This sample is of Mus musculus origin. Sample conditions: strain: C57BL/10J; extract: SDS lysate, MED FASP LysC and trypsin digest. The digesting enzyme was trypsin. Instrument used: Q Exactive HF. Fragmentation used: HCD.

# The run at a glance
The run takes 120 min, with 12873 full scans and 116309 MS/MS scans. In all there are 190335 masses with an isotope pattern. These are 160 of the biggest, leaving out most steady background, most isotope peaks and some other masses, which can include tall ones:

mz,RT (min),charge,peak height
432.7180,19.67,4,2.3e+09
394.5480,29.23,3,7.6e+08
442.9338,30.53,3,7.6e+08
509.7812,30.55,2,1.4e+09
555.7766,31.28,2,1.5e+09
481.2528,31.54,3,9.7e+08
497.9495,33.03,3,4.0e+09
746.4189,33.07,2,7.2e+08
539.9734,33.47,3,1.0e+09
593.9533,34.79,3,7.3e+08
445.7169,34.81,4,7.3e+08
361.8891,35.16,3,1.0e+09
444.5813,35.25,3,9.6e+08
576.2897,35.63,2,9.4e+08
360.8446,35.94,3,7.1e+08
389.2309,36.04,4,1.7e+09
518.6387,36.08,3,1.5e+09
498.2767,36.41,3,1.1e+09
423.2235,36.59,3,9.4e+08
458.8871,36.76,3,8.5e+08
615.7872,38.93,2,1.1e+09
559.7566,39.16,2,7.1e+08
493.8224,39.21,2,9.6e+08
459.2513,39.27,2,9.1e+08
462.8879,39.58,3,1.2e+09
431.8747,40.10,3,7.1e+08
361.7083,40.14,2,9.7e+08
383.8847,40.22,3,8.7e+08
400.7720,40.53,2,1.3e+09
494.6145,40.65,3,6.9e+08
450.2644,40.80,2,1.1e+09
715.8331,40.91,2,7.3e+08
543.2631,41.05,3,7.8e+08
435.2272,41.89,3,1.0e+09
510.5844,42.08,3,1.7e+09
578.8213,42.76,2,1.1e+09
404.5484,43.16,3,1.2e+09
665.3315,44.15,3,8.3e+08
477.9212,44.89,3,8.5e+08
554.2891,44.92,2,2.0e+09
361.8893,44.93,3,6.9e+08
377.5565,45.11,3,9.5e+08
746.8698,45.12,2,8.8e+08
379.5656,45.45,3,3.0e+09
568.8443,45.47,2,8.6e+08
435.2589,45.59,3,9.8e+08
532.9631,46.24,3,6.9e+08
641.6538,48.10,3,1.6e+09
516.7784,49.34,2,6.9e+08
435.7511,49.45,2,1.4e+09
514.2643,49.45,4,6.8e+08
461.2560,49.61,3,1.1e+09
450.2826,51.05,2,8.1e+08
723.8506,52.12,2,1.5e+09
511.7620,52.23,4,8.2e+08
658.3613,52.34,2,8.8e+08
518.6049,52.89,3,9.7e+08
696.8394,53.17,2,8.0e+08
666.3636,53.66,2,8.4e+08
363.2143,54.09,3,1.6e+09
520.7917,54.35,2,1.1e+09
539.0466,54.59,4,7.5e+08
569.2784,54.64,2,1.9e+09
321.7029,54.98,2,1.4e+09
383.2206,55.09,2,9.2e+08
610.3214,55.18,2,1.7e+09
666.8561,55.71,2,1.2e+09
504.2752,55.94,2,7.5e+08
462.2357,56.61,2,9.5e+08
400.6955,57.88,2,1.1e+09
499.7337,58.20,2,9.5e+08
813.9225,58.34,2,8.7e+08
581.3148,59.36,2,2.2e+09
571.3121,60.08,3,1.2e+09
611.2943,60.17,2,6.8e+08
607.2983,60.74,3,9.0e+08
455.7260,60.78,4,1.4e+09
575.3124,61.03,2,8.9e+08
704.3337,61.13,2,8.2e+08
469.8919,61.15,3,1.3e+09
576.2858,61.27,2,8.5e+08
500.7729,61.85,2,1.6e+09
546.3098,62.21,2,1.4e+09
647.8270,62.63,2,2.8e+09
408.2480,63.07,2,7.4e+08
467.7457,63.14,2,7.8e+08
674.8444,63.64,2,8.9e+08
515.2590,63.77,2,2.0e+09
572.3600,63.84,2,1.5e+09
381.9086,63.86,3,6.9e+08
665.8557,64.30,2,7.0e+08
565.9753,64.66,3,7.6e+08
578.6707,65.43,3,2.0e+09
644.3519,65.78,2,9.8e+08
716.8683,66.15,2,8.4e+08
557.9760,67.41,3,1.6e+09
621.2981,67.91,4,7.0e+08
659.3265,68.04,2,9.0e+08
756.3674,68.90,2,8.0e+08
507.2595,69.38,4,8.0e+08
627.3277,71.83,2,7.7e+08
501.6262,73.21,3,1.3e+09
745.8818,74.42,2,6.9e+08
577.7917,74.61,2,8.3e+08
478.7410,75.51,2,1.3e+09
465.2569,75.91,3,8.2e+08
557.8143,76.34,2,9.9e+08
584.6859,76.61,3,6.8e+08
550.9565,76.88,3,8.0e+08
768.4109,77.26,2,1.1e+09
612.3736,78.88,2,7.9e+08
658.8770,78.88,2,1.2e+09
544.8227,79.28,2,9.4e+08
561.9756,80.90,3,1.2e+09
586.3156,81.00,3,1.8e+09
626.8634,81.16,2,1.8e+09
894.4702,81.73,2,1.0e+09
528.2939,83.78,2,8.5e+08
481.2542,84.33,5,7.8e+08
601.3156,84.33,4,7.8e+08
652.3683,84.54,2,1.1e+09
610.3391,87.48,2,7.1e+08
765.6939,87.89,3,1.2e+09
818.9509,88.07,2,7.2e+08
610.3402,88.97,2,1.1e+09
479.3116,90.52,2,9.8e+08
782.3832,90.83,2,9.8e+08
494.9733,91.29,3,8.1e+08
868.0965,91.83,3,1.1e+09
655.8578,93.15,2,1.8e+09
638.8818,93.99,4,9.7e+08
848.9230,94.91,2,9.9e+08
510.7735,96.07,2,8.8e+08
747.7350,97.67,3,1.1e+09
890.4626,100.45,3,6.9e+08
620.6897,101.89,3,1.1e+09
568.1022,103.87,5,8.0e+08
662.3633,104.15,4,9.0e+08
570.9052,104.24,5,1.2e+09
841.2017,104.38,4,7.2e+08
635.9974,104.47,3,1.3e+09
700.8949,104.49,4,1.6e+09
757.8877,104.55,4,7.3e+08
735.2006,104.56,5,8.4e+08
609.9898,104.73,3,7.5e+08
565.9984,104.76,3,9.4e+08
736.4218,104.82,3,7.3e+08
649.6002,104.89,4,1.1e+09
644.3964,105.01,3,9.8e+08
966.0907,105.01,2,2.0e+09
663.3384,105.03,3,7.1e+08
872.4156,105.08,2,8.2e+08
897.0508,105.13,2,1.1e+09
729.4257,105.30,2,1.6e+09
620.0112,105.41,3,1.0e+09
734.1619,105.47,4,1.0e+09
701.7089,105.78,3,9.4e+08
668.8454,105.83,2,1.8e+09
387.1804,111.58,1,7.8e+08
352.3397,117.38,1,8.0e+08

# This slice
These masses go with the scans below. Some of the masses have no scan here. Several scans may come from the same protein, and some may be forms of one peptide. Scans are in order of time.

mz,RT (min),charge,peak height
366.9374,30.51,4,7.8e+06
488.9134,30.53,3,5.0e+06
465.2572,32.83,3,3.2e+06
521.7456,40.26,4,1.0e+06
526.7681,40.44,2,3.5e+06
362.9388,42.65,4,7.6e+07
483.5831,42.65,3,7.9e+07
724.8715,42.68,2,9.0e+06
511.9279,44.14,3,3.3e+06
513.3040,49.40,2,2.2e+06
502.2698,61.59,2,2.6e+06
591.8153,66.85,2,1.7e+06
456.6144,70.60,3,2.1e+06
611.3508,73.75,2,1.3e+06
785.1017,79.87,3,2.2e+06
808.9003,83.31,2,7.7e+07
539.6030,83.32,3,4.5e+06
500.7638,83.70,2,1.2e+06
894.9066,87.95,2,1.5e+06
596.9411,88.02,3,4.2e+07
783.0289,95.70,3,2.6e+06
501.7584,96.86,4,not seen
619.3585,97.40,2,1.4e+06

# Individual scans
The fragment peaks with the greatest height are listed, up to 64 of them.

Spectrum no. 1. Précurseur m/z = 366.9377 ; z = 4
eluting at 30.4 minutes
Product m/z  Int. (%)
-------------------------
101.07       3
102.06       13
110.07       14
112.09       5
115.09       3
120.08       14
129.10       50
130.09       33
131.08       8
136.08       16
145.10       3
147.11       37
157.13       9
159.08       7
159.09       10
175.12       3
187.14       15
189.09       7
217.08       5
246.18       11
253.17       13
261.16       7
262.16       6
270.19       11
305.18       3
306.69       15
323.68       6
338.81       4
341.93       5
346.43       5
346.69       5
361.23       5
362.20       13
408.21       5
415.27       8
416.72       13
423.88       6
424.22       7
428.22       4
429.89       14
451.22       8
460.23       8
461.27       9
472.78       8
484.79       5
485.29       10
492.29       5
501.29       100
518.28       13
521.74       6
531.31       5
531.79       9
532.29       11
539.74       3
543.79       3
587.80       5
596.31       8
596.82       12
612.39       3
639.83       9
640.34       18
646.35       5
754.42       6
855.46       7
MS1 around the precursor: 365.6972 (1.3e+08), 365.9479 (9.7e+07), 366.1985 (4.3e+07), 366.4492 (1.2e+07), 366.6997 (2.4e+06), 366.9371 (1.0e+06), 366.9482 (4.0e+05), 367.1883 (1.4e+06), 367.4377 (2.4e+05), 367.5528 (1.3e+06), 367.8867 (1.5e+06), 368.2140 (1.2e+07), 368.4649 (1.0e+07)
Proposed sequence: LRM[Oxidation]ESWDREVK
Estimated probability: 0.99
Ion assignments:
m/z 102.06: imm E
m/z 112.09: imm R-NH3
m/z 129.10: y1-H2O
m/z 130.09: y1-NH3
m/z 147.11: y1
m/z 159.09: imm W
m/z 246.18: y2
m/z 253.17: b2-NH3
m/z 270.19: b2
m/z 323.68: y5^2
m/z 408.21: y6-NH3^2
m/z 416.72: y6^2
m/z 451.22: y10^3
m/z 646.35: y5

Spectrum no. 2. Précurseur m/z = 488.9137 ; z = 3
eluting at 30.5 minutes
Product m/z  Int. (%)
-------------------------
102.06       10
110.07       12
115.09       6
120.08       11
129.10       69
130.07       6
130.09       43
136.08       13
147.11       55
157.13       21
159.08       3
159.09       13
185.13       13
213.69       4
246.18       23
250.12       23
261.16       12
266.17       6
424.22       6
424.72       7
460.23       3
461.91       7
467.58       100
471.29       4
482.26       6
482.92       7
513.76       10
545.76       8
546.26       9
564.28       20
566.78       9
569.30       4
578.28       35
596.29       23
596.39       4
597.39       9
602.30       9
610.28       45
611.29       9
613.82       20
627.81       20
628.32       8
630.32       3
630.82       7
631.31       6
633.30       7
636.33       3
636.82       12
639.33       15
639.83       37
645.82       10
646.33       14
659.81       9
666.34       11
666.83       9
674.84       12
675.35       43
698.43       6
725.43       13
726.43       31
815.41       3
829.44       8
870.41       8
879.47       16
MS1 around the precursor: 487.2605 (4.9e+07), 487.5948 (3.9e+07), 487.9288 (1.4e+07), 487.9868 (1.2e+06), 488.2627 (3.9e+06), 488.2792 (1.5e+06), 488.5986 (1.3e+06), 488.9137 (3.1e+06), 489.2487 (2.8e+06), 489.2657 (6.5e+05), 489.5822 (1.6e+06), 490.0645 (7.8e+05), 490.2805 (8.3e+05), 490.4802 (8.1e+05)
Proposed sequence: LRM[Oxidation]ESWDREVK
Estimated probability: 0.99
Ion assignments:
m/z 102.06: imm E
m/z 129.10: y1-H2O
m/z 130.09: y1-NH3
m/z 147.11: y1
m/z 159.09: imm W
m/z 246.18: y2
m/z 266.17: y4^2
m/z 460.23: y7^2
m/z 467.58: p-CH4SO^3
m/z 545.76: b8^2
m/z 546.26: b8^2 iso1
m/z 569.30: b5-CH4SO
m/z 610.28: b9^2
m/z 633.30: b5
m/z 659.81: b10^2
m/z 815.41: y6-NH3
m/z 870.41: b7-CH4SO

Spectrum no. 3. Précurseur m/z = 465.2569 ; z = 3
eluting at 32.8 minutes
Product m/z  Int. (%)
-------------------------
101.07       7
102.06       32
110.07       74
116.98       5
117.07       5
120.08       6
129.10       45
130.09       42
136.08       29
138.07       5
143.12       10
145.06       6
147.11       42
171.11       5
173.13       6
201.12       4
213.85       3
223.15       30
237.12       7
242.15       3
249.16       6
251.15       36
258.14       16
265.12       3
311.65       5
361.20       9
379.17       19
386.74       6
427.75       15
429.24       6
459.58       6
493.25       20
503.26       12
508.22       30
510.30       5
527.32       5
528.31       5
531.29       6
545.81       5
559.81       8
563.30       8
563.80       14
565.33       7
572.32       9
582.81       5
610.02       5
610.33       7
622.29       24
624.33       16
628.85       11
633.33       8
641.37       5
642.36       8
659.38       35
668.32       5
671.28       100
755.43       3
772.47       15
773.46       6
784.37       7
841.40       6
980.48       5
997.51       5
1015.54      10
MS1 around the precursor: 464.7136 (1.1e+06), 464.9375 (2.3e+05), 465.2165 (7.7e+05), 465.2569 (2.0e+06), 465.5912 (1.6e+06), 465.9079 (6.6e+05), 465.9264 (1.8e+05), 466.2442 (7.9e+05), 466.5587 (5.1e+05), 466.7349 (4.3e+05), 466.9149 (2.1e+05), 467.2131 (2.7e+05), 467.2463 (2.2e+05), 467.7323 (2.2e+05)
Proposed sequence: HLQNEINRLEK
Estimated probability: 0.99
Ion assignments:
m/z 101.07: imm Q
m/z 102.06: imm E
m/z 110.07: imm H
m/z 129.10: y1-H2O
m/z 130.09: y1-NH3
m/z 147.11: y1
m/z 223.15: a2
m/z 242.15: internal-LQ
m/z 251.15: b2
m/z 258.14: y2-H2O
m/z 311.65: b5^2
m/z 361.20: b3-H2O
m/z 386.74: y6^2
m/z 459.58: p-NH3^3
m/z 493.25: b4
m/z 503.26: b8^2
m/z 528.31: y4-NH3
m/z 559.81: b9^2
m/z 563.30: y9-H2O^2
m/z 563.80: y9-NH3^2
m/z 572.32: y9^2
m/z 622.29: b5
m/z 624.33: b10^2
m/z 628.85: y10^2
m/z 641.37: y5-H2O
m/z 642.36: y5-NH3
m/z 659.38: y5
m/z 772.47: y6
m/z 1015.54: y8

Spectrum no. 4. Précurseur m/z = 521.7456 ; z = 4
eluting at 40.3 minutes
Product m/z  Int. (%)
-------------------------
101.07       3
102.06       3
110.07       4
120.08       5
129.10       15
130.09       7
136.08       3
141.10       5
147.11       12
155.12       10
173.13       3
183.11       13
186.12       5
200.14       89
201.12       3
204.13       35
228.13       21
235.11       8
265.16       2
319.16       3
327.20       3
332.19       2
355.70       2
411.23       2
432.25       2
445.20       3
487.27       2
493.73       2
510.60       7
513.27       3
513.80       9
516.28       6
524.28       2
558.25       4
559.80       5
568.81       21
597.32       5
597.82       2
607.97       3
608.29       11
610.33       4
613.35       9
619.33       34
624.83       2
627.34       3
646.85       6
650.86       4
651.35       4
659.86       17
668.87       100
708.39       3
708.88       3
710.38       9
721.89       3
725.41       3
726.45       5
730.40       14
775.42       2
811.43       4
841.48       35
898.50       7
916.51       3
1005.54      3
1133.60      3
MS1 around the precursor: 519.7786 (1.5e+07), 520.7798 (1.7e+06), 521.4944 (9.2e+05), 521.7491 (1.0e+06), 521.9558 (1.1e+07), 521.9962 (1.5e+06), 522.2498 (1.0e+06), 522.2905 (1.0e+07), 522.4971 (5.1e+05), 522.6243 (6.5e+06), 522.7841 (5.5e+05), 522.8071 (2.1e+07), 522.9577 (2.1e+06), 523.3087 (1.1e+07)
Proposed sequence: HIWHGEEPEPLESHEEK selected as M+1
Estimated probability: 0.25
Alternative assignments: SLSLDRSTWDM[Oxidation]DSELANK (confidence 0.10)
Different peptides fit this precursor.
Ion assignments, assuming the first:
m/z 102.06: imm E
m/z 110.07: imm H
m/z 129.10: y1-H2O
m/z 130.09: y1-NH3
m/z 147.11: y1
m/z 445.20: b7^2
m/z 493.73: b8^2
m/z 558.25: b9^2

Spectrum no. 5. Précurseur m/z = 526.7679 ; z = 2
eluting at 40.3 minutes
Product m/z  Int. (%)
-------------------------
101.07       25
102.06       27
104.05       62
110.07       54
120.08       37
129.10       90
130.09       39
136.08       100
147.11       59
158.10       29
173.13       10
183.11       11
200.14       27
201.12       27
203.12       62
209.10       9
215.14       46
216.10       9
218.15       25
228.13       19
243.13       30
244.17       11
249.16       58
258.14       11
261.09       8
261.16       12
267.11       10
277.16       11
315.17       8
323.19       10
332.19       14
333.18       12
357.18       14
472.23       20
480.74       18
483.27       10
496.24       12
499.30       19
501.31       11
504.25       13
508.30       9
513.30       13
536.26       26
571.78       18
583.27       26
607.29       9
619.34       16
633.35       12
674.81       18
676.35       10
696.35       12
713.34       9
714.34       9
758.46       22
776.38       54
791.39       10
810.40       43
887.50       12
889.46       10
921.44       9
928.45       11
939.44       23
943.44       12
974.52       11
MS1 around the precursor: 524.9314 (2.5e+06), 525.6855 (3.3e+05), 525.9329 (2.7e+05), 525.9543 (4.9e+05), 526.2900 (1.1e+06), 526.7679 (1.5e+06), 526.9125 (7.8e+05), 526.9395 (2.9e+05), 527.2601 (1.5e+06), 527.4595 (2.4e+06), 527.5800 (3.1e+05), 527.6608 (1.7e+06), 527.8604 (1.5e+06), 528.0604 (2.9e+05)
Proposed sequence: IENLSYDAK
Estimated probability: 0.99
Ion assignments:
m/z 102.06: imm E
m/z 129.10: y1-H2O
m/z 130.09: y1-NH3
m/z 136.08: imm Y
m/z 147.11: y1
m/z 200.14: y2-H2O
m/z 201.12: y2-NH3
m/z 215.14: a2
m/z 218.15: y2
m/z 243.13: b2
m/z 315.17: y3-H2O
m/z 333.18: y3
m/z 357.18: b3
m/z 496.24: y4
m/z 583.27: y5
m/z 696.35: y6
m/z 810.40: y7
m/z 921.44: y8-H2O
m/z 939.44: y8
Likely also present: KEEREAEAQAAMEANSEGSLTRPK (5+, m/z 527.26): y2 244.17, b2 258.14, y4 501.31, y7 758.46, y8 887.50, y9 974.52

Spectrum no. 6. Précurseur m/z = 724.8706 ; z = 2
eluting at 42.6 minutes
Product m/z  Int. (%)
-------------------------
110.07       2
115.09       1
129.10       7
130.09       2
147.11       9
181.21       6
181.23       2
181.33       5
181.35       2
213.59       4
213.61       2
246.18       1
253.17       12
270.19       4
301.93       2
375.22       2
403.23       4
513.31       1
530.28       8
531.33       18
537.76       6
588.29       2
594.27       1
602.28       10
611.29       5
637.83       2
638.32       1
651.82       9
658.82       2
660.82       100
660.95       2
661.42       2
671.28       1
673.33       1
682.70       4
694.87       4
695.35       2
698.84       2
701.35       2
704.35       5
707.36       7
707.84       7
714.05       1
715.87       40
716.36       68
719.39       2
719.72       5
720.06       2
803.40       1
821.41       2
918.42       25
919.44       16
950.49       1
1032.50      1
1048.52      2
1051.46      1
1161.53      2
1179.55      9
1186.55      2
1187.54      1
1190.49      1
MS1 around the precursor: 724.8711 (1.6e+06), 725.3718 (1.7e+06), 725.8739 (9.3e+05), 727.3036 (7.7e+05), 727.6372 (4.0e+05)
Compared with scan 2, the neutral mass is about 15.99 Da lighter. Shared peaks include that scan's y1 and y2. Shifted by that mass, divided by the ion's charge: scan 2's b8^2 to 537.76, b9^2 to 602.28, b10^2 to 651.82.
Proposed sequence: LRMESWDREVK
Estimated probability: 0.99
Ion assignments:
m/z 129.10: y1-H2O
m/z 130.09: y1-NH3
m/z 147.11: y1
m/z 246.18: y2
m/z 253.17: b2-NH3
m/z 270.19: b2
m/z 375.22: y3
m/z 513.31: y4-H2O
m/z 530.28: b4
m/z 531.33: y4
m/z 537.76: b8^2
m/z 602.28: b9^2
m/z 651.82: b10^2
m/z 715.87: p-H2O^2
m/z 716.36: p-NH3^2
m/z 803.40: b6
m/z 918.42: b7
m/z 1048.52: y8
m/z 1161.53: y9-H2O
m/z 1179.55: y9
m/z 1186.55: b9-NH3

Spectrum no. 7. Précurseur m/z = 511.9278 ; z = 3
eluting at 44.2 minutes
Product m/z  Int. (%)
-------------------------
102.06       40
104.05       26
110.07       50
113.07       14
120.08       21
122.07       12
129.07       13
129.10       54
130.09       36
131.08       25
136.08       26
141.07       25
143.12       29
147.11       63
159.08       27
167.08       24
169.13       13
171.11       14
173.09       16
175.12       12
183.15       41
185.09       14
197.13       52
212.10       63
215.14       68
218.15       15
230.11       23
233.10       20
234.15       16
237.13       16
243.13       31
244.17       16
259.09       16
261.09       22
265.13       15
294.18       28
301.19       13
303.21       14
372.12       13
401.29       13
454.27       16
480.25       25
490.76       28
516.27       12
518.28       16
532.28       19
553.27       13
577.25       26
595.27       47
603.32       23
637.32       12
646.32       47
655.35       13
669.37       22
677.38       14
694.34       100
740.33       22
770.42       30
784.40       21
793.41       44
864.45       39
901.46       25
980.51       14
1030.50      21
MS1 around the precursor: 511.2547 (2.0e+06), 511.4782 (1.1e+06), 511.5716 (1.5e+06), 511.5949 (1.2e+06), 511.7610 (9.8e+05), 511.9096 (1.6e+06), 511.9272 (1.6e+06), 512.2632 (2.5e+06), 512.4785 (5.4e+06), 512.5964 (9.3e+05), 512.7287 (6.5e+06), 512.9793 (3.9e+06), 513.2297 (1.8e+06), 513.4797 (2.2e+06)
Proposed sequence: EISVRANTENWSK
Estimated probability: 0.90
Ion assignments:
m/z 102.06: a1
m/z 129.10: y1-H2O
m/z 130.09: y1-NH3
m/z 147.11: y1
m/z 215.14: a2
m/z 234.15: y2
m/z 243.13: b2
m/z 553.27: y9^2
m/z 637.32: y11-H2O^2
m/z 646.32: y11^2
m/z 770.42: b7

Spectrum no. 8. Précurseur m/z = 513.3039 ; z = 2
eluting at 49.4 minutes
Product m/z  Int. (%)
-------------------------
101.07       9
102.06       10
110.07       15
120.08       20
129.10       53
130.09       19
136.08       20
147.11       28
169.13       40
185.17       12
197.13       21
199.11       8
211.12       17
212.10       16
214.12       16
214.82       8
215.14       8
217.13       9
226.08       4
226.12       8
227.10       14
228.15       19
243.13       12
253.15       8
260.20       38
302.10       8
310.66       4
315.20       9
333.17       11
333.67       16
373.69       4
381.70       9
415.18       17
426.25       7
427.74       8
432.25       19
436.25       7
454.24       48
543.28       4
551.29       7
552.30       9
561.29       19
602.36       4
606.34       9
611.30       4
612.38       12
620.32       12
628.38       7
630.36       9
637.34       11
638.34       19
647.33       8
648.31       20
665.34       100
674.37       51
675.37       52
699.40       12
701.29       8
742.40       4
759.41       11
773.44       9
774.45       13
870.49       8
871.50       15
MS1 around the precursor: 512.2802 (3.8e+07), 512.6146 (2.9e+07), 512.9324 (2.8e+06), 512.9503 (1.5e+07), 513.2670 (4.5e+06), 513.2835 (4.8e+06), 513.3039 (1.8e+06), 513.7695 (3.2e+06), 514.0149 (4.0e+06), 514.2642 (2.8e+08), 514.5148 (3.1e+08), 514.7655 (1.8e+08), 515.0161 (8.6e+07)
Proposed sequence: VNLSPVTPAK
Estimated probability: 0.90
Ion assignments:
m/z 129.10: y1-H2O
m/z 130.09: y1-NH3
m/z 147.11: y1
m/z 214.12: b2
m/z 315.20: y3
m/z 699.40: y7

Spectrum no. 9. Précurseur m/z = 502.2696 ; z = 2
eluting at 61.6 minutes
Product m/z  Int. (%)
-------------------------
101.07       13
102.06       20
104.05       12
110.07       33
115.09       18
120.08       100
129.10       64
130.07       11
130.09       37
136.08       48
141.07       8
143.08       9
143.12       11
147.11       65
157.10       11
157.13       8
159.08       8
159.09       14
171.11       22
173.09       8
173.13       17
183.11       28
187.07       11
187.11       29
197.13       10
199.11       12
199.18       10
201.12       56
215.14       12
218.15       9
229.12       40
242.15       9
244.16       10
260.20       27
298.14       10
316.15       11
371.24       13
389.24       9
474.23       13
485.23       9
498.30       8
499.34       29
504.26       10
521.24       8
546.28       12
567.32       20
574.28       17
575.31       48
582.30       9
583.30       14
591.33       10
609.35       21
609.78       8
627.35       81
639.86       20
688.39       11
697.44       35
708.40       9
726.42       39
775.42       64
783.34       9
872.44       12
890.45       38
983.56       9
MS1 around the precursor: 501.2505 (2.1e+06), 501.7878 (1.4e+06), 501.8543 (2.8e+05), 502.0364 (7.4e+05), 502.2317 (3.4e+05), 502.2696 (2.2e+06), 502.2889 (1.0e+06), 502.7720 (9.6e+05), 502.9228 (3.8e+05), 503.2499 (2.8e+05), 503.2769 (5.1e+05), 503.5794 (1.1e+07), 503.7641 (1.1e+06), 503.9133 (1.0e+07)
Proposed sequence: LDSLADELK
Estimated probability: 0.99
Ion assignments:
m/z 102.06: imm E
m/z 129.10: y1-H2O
m/z 130.09: y1-NH3
m/z 147.11: y1
m/z 201.12: a2
m/z 229.12: b2
m/z 260.20: y2
m/z 298.14: b3-H2O
m/z 316.15: b3
m/z 389.24: y3
m/z 504.26: y4
m/z 575.31: y5
m/z 688.39: y6
m/z 775.42: y7
m/z 872.44: y8-H2O
m/z 890.45: y8

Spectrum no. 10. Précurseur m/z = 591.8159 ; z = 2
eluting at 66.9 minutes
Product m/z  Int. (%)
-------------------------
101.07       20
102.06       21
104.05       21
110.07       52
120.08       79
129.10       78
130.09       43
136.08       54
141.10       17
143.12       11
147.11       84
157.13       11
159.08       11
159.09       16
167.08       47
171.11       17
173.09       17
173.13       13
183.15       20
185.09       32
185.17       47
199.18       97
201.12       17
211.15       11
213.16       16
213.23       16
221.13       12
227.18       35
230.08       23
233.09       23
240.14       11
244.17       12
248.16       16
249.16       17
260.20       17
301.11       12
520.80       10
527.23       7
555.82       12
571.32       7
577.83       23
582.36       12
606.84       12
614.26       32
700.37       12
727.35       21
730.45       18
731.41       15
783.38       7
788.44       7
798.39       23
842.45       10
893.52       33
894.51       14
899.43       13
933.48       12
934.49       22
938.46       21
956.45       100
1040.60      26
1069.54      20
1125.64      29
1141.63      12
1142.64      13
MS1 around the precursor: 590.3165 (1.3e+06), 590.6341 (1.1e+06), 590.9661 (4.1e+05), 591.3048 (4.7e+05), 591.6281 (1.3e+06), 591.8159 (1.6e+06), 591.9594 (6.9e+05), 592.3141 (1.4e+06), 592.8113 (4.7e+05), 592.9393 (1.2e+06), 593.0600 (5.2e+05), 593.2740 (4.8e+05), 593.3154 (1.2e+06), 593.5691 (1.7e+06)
Proposed sequence: ILGTAISNYCK
Estimated probability: 0.99
Ion assignments:
m/z 129.10: y1-H2O
m/z 130.09: y1-NH3
m/z 136.08: imm Y
m/z 147.11: y1
m/z 199.18: a2
m/z 227.18: b2
m/z 233.09: y2-NH3
m/z 527.23: y4
m/z 614.26: y5
m/z 727.35: y6
m/z 798.39: y7
m/z 899.43: y8
m/z 938.46: y9-H2O
m/z 956.45: y9
m/z 1069.54: y10

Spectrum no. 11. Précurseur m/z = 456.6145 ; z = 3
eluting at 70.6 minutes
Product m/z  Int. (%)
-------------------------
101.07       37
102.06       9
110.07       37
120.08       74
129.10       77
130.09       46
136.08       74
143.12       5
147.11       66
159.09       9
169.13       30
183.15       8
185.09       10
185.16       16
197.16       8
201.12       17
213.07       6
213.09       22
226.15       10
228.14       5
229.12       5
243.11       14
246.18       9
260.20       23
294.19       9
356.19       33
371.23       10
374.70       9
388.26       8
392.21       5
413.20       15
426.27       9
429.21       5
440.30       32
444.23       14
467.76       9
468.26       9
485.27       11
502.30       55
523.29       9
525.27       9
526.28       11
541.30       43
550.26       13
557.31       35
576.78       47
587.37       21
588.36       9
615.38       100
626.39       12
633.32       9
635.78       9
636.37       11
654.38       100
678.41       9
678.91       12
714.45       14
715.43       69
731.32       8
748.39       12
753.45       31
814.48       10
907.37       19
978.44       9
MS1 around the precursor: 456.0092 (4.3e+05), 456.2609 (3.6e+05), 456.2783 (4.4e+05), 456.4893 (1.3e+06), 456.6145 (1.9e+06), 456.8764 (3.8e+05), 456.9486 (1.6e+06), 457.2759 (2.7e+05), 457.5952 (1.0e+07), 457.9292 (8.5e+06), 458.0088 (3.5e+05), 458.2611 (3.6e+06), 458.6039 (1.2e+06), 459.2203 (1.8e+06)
Proposed sequence: KPTVDLVINQLK
Estimated probability: 0.99
Ion assignments:
m/z 101.07: imm Q
m/z 129.10: y1-H2O
m/z 130.09: y1-NH3
m/z 147.11: y1
m/z 226.15: b2
m/z 260.20: y2
m/z 356.19: internal-INQ
m/z 371.23: y3-NH3
m/z 388.26: y3
m/z 413.20: internal-PTVD
m/z 426.27: b4
m/z 485.27: y4-NH3
m/z 502.30: y4
m/z 523.29: b5-H2O
m/z 526.28: internal-PTVDL
m/z 541.30: b5
m/z 615.38: y5
m/z 626.39: a6
m/z 636.37: b6-H2O
m/z 654.38: b6
m/z 714.45: y6
m/z 753.45: b7

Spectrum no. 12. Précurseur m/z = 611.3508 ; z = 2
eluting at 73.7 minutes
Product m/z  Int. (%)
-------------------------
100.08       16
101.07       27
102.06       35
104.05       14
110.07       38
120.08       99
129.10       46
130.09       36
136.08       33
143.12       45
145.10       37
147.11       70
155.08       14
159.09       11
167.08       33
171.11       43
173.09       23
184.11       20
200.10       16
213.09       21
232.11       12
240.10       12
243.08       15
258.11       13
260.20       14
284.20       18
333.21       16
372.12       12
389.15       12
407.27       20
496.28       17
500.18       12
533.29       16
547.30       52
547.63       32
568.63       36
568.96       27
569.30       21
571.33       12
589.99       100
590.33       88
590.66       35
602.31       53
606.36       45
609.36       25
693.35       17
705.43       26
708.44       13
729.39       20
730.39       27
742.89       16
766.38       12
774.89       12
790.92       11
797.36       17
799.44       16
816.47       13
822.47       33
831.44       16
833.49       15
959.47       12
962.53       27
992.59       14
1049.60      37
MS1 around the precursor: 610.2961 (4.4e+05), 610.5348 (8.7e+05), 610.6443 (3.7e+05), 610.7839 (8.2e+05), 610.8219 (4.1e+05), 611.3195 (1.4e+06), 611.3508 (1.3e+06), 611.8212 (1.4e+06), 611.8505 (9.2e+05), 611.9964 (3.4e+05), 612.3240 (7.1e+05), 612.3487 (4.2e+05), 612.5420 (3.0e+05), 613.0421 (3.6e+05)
Proposed sequence: ATGGLNVLYSVK
Estimated probability: 0.90
Ion assignments:
m/z 129.10: y1-H2O
m/z 130.09: y1-NH3
m/z 136.08: imm Y
m/z 145.10: a2
m/z 147.11: y1
m/z 155.08: b2-H2O
m/z 173.09: b2
m/z 333.21: y3
m/z 496.28: y4
m/z 609.36: y5
m/z 708.44: y6
m/z 822.47: y7
m/z 992.59: y9
m/z 1049.60: y10
Likely also present: QMEQVAQFLK (2+, m/z 611.32): y2 260.20, b3 389.15, y3 407.27, y5 606.36, y6 705.43, y7 833.49, y8 962.53

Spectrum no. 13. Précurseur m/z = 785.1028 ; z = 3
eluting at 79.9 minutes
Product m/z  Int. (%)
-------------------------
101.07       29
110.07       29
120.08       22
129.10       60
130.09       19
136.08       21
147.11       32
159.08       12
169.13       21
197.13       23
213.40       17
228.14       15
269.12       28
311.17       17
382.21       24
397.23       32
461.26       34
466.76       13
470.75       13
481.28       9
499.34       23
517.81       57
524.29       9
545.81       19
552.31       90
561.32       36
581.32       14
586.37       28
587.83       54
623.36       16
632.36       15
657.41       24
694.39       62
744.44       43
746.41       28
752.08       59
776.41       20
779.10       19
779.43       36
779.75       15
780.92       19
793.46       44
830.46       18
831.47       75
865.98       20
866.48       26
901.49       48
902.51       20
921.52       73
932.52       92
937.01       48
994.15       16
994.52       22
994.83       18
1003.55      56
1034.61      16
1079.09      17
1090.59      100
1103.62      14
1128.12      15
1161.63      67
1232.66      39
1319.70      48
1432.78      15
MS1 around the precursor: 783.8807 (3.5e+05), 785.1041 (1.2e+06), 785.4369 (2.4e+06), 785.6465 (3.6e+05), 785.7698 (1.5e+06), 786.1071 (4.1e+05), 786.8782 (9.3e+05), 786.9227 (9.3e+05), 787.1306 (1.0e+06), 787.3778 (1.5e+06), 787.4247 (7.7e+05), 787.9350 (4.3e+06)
Proposed sequence: PVGNLAAAVQLSAASATSSASPVRK
Estimated probability: 0.40
Alternative assignments: VPGNLAAAVQLSAASATSSASPVRK (confidence 0.35)
The order of two neighbouring residues is in doubt.
Ion assignments, assuming the first:
m/z 101.07: imm Q
m/z 129.10: y1-H2O
m/z 130.09: y1-NH3
m/z 147.11: y1
m/z 159.08: internal-SA
m/z 169.13: a2
m/z 197.13: b2
m/z 228.14: internal-NL
m/z 466.76: y9^2
m/z 481.28: b5
m/z 499.34: y4
m/z 545.81: y11^2
m/z 552.31: b6
m/z 581.32: y12^2
m/z 586.37: y5
m/z 623.36: b7
m/z 657.41: y6
m/z 694.39: b8
m/z 744.44: y7
m/z 779.10: p-H2O^3
m/z 779.43: p-NH3^3
m/z 780.92: y16^2
m/z 793.46: b9
m/z 830.46: y17^2
m/z 831.47: y8
m/z 865.98: y18^2
m/z 866.48: y18^2 iso1
m/z 901.49: y19^2
m/z 921.52: b10
m/z 932.52: y9
m/z 937.01: y20^2
m/z 1003.55: y10
m/z 1034.61: b11
m/z 1079.09: y23^2
m/z 1090.59: y11
m/z 1103.62: b12-H2O
m/z 1161.63: y12
m/z 1232.66: y13
m/z 1319.70: y14
m/z 1432.78: y15

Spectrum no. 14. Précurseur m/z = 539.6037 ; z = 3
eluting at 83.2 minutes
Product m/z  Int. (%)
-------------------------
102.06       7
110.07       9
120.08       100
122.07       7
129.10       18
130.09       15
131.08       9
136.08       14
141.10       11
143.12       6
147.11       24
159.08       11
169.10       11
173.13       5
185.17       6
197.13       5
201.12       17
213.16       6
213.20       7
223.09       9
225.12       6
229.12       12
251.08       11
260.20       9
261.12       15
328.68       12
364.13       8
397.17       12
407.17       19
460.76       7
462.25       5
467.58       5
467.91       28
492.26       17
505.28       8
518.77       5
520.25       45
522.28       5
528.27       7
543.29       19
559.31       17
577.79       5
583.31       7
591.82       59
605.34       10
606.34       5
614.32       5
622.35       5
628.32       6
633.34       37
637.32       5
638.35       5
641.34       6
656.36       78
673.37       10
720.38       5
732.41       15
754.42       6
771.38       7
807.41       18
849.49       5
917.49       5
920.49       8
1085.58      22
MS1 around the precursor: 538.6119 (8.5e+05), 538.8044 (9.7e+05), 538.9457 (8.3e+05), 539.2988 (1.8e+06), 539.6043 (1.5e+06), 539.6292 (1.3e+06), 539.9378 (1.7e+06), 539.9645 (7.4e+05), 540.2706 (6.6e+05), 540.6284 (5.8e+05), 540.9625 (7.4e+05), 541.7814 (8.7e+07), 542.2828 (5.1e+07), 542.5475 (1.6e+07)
Proposed sequence: [Acetyl]-AFCAPPAYLTHQQK
Estimated probability: 0.99
Ion assignments:
m/z 110.07: imm H
m/z 120.08: imm F
m/z 129.10: y1-H2O
m/z 130.09: y1-NH3
m/z 136.08: imm Y
m/z 147.11: y1
m/z 261.12: b2
m/z 364.13: b3
m/z 522.28: y4-H2O
m/z 543.29: y9^2
m/z 583.31: y10-NH3^2
m/z 591.82: y10^2
m/z 641.34: y5
m/z 754.42: y6
m/z 917.49: y7
m/z 1085.58: y9

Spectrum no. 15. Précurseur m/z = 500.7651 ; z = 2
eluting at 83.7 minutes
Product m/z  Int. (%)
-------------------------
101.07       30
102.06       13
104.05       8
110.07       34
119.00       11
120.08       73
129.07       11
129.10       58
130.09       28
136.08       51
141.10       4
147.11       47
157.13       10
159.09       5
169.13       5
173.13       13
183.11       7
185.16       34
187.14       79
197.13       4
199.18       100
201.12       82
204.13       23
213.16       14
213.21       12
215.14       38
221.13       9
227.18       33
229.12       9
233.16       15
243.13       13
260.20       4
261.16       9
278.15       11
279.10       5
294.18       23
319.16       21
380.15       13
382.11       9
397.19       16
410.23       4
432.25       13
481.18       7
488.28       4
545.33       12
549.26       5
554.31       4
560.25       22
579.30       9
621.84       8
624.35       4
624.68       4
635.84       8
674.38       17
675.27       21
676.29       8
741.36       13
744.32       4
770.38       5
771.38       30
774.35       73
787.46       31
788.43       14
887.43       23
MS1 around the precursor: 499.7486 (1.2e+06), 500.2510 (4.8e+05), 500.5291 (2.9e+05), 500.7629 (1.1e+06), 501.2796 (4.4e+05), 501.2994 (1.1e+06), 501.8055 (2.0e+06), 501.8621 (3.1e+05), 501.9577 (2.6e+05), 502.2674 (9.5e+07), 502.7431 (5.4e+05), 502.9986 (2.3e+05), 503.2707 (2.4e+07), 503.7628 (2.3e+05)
Proposed sequence: LLVDYCFK
Estimated probability: 0.99
Ion assignments:
m/z 120.08: imm F
m/z 129.10: y1-H2O
m/z 130.09: y1-NH3
m/z 136.08: imm Y
m/z 147.11: y1
m/z 199.18: a2
m/z 227.18: b2
m/z 294.18: y2
m/z 382.11: internal-DYC
m/z 397.19: y3
m/z 481.18: internal-VDYC
m/z 560.25: y4
m/z 774.35: y6
m/z 887.43: y7
Likely also present: TLLEILDGK (2+, m/z 501.30): y2 204.13, b2 215.14, y3 319.16, y4 432.25, y5 545.33, y6 674.38, y7 787.46

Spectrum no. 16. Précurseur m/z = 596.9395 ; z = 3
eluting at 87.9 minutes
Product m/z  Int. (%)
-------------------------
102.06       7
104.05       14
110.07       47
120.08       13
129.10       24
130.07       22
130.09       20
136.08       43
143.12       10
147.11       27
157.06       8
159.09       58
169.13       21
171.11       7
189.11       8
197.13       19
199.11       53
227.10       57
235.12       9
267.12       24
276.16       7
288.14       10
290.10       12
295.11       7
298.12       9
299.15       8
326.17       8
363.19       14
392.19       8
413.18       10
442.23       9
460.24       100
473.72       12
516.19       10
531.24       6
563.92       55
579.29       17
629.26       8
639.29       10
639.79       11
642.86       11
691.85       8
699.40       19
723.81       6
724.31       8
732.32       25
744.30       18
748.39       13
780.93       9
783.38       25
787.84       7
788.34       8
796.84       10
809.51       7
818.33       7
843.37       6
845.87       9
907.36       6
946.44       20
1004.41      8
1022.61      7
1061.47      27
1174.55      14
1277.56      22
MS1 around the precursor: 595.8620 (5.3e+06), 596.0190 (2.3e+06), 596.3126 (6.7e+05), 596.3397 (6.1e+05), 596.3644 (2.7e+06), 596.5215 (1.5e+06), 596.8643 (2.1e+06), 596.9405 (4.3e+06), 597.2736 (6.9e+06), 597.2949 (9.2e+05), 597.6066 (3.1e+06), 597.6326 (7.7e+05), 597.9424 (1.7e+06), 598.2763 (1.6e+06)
Proposed sequence: VPEWCLDYWHPSEK
Estimated probability: 0.99
Ion assignments:
m/z 102.06: imm E
m/z 110.07: imm H
m/z 129.10: y1-H2O
m/z 130.09: y1-NH3
m/z 136.08: imm Y
m/z 147.11: y1
m/z 159.09: imm W
m/z 169.13: a2
m/z 197.13: b2
m/z 199.11: internal-PE-CO
m/z 227.10: internal-PE
m/z 235.12: internal-HP
m/z 276.16: y2
m/z 290.10: internal-WC
m/z 299.15: y5^2
m/z 326.17: b3
m/z 363.19: y3
m/z 413.18: internal-PEW
m/z 442.23: y4-H2O
m/z 460.24: y4
m/z 473.72: y7^2
m/z 516.19: internal-PEWC
m/z 531.24: y8^2
m/z 563.92: y13^3
m/z 579.29: y5-H2O
m/z 639.29: y10^2
m/z 639.79: y10^2 iso1
m/z 723.81: y11-NH3^2
m/z 724.31: y11-NH3^2 iso1
m/z 732.32: y11^2
m/z 744.30: internal-PEWCLD
m/z 783.38: y6
m/z 787.84: y12-H2O^2
m/z 788.34: y12-NH3^2
m/z 796.84: y12^2
m/z 843.37: b7
m/z 946.44: y7
m/z 1061.47: y8
m/z 1174.55: y9
m/z 1277.56: y10

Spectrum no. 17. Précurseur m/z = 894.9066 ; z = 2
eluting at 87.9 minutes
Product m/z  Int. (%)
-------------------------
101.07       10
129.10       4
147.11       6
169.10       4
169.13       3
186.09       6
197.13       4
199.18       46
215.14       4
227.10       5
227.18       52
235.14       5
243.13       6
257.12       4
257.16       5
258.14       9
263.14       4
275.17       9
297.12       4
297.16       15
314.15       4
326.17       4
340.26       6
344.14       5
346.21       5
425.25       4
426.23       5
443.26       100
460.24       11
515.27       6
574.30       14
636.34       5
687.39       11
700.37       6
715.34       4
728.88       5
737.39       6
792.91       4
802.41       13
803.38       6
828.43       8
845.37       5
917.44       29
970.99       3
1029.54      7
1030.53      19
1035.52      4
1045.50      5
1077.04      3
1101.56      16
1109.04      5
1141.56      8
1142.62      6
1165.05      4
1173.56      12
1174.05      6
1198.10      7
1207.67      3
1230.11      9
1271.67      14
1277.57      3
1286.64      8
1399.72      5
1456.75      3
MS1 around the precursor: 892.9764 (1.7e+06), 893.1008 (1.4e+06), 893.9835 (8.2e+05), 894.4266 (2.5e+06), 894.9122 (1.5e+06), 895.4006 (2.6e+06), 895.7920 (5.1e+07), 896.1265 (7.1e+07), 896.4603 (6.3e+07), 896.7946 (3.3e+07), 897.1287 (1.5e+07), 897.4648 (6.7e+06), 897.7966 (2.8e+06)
Same neutral mass as scan 16, in a different charge state and at about the same time. Shared peaks include scan 16's b2, b3, y1, y4 and y10.
Proposed sequence: VPEWCLDYWHPSEK
Estimated probability: 0.90
Ion assignments:
m/z 129.10: y1-H2O
m/z 147.11: y1
m/z 169.13: a2
m/z 197.13: b2
m/z 258.14: y2-H2O
m/z 326.17: b3
m/z 460.24: y4
m/z 845.37: y13^2
m/z 1277.57: y10
Likely also present: LLIEM[Oxidation]EQRLEQGQAIDDLMPAQK (3+, m/z 895.79): b2 227.18, y2 275.17, b3 340.26, y3 346.21, y4 443.26, y5 574.30, y6 687.39, y7 802.41, y8 917.44, b8 1029.54, y9 1030.53, y10 1101.56, b9 1142.62, b10 1271.67, y12 1286.64, b11 1399.72, b12 1456.75

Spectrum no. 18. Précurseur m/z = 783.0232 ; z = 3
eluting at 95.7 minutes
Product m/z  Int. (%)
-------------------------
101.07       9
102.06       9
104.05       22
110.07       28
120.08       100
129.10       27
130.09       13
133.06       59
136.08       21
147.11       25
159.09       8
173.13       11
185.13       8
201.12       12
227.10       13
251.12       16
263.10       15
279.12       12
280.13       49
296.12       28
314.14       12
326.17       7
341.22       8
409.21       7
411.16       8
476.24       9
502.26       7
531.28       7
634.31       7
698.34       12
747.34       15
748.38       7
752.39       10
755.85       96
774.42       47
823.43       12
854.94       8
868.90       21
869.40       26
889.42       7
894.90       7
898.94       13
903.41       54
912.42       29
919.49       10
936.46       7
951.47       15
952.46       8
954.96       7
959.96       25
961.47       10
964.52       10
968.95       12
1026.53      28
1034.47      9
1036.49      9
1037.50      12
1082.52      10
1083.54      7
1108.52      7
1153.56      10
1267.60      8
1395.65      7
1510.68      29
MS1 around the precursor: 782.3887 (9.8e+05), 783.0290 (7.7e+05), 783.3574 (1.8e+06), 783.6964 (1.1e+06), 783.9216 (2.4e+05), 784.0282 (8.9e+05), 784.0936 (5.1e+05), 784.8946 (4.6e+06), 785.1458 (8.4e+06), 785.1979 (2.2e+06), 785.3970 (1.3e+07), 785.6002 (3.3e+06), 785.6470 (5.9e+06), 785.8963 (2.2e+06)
Proposed sequence: DVLRHMAQMANQDPESIMFN
Estimated probability: 0.90
Ion assignments:
m/z 101.07: imm Q
m/z 102.06: imm E
m/z 104.05: imm M
m/z 110.07: imm H
m/z 120.08: imm F
m/z 133.06: y1
m/z 173.13: internal-SI-CO
m/z 201.12: internal-SI
m/z 227.10: internal-PE
m/z 251.12: internal-MF-CO
m/z 263.10: y2-NH3
m/z 279.12: internal-MF
m/z 280.13: y2
m/z 296.12: internal-PES-H2O
m/z 314.14: internal-PES
m/z 411.16: y3
m/z 476.24: b8^2
m/z 634.31: b11^2
m/z 698.34: b12^2
m/z 747.34: b13-NH3^2
m/z 752.39: b6
m/z 755.85: b13^2
m/z 823.43: b7
m/z 868.90: b15^2
m/z 869.40: b15^2 iso1
m/z 903.41: b16-H2O^2
m/z 912.42: b16^2
m/z 951.47: b8
m/z 959.96: b17-H2O^2
m/z 968.95: b17^2
m/z 1034.47: b18^2
m/z 1082.52: b9
m/z 1153.56: b10
m/z 1267.60: b11
m/z 1395.65: b12
m/z 1510.68: b13

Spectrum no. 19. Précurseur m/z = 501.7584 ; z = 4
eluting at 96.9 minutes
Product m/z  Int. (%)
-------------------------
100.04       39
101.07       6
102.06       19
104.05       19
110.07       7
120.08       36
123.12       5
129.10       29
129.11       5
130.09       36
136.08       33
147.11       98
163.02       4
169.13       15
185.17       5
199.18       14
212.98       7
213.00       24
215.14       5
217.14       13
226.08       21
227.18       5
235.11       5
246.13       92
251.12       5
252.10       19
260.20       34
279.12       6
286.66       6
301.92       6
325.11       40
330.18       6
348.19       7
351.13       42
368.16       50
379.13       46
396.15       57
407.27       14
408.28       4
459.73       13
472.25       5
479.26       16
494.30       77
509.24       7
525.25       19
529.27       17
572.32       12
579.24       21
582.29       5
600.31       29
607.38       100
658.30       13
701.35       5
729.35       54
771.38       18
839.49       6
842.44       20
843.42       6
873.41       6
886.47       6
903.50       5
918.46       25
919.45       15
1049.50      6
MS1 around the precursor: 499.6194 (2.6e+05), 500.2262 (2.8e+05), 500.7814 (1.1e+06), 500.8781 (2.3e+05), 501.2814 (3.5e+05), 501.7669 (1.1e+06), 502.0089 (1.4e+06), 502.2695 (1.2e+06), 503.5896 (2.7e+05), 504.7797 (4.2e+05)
Proposed sequence: LRSDGAELLMFLNHMEK
Estimated probability: 0.99
Ion assignments:
m/z 102.06: imm E
m/z 104.05: imm M
m/z 110.07: imm H
m/z 120.08: imm F
m/z 129.10: y1-H2O
m/z 129.11: imm R
m/z 130.09: y1-NH3
m/z 147.11: y1
m/z 459.73: y7^2
m/z 472.25: b4
m/z 525.25: y8^2
m/z 529.27: b5
m/z 572.32: a6
m/z 600.31: b6
m/z 658.30: y5
m/z 729.35: b7
m/z 771.38: y6
m/z 842.44: b8
m/z 918.46: y7
m/z 1049.50: y8

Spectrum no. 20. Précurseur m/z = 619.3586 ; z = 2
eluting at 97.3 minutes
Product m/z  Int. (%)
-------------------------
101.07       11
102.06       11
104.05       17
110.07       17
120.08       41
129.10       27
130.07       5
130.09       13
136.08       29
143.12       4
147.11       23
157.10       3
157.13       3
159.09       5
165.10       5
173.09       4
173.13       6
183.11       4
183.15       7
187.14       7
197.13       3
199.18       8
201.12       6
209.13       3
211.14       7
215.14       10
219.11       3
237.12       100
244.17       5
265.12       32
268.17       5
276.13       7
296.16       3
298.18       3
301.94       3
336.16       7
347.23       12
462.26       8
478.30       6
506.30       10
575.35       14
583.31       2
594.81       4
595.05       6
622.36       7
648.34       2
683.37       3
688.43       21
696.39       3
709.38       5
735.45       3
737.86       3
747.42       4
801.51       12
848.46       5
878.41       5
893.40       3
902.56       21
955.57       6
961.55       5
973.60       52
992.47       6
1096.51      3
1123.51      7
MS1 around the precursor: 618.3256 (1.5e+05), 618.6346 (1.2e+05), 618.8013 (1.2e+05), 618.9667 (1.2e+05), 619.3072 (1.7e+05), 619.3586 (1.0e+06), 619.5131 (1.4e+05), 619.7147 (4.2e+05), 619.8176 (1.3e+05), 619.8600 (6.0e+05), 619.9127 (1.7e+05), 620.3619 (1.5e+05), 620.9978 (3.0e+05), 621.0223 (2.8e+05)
Proposed sequence: TYATLILDSIK
Estimated probability: 0.99
Ion assignments:
m/z 129.10: y1-H2O
m/z 130.09: y1-NH3
m/z 136.08: imm Y
m/z 147.11: y1
m/z 173.09: internal-AT
m/z 173.13: internal-SI-CO
m/z 183.11: internal-SI-H2O
m/z 187.14: internal-TL-CO
m/z 197.13: internal-TL-H2O
m/z 201.12: internal-SI
m/z 215.14: internal-TL
m/z 237.12: a2
m/z 265.12: b2
m/z 336.16: b3
m/z 347.23: y3
m/z 462.26: y4
m/z 478.30: y9-H2O^2
m/z 575.35: y5
m/z 688.43: y6
m/z 801.51: y7
m/z 902.56: y8
m/z 973.60: y9

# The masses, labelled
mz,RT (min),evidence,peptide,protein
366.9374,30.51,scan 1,LRM[Oxidation]ESWDREVK,Ndufb9
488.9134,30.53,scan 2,LRM[Oxidation]ESWDREVK,Ndufb9
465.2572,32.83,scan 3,HLQNEINRLEK,Sacs
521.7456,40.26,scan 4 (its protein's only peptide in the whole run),HIWHGEEPEPLESHEEK selected as M+1 (only a guess),"Cracd, if the peptide is right (rests on one peptide)"
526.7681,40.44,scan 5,IENLSYDAK,Sacs
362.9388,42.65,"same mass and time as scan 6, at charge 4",LRMESWDREVK,Ndufb9
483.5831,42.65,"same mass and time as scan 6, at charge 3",LRMESWDREVK,Ndufb9
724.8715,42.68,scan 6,LRMESWDREVK,Ndufb9
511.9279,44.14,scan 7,EISVRANTENWSK,Sacs
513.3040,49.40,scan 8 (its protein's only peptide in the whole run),VNLSPVTPAK,Cracd (rests on one peptide)
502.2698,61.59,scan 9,LDSLADELK,Sacs
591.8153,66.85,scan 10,ILGTAISNYCK,Sacs
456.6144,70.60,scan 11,KPTVDLVINQLK,Sacs
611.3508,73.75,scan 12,ATGGLNVLYSVK,Sacs
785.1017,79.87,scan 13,PVGNLAAAVQLSAASATSSASPVRK (only a guess),-
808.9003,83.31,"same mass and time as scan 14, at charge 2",[Acetyl]-AFCAPPAYLTHQQK,Ndufb9
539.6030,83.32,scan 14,[Acetyl]-AFCAPPAYLTHQQK,Ndufb9
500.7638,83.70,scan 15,LLVDYCFK,Sacs
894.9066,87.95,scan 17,VPEWCLDYWHPSEK,Ndufb9
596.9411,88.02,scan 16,VPEWCLDYWHPSEK,Ndufb9
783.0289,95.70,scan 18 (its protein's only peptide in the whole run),DVLRHMAQMANQDPESIMFN,Clcn4 (rests on one peptide)
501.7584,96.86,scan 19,LRSDGAELLMFLNHMEK,Sacs
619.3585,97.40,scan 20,TYATLILDSIK,Sacs

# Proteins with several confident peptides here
- Scans 1, 2, 6, 14, 16 and 17: 3 peptides of NADH dehydrogenase [ubiquinone] 1 beta subcomplex subunit 9 (Ndufb9, Q9CQJ8). These scans cover residues 2-15, 99-112 and 128-138 of its 179 residues.
- Scans 3, 5, 7, 9, 10, 11, 12, 15, 19 and 20: 10 peptides of Sacsin (Sacs, Q9JLC8). These scans cover residues 351-361, 407-415, 503-513, 2289-2300, 2732-2748, 2757-2768, 3136-3143, 3487-3495, 3608-3620 and 4357-4367 of its 4582 residues.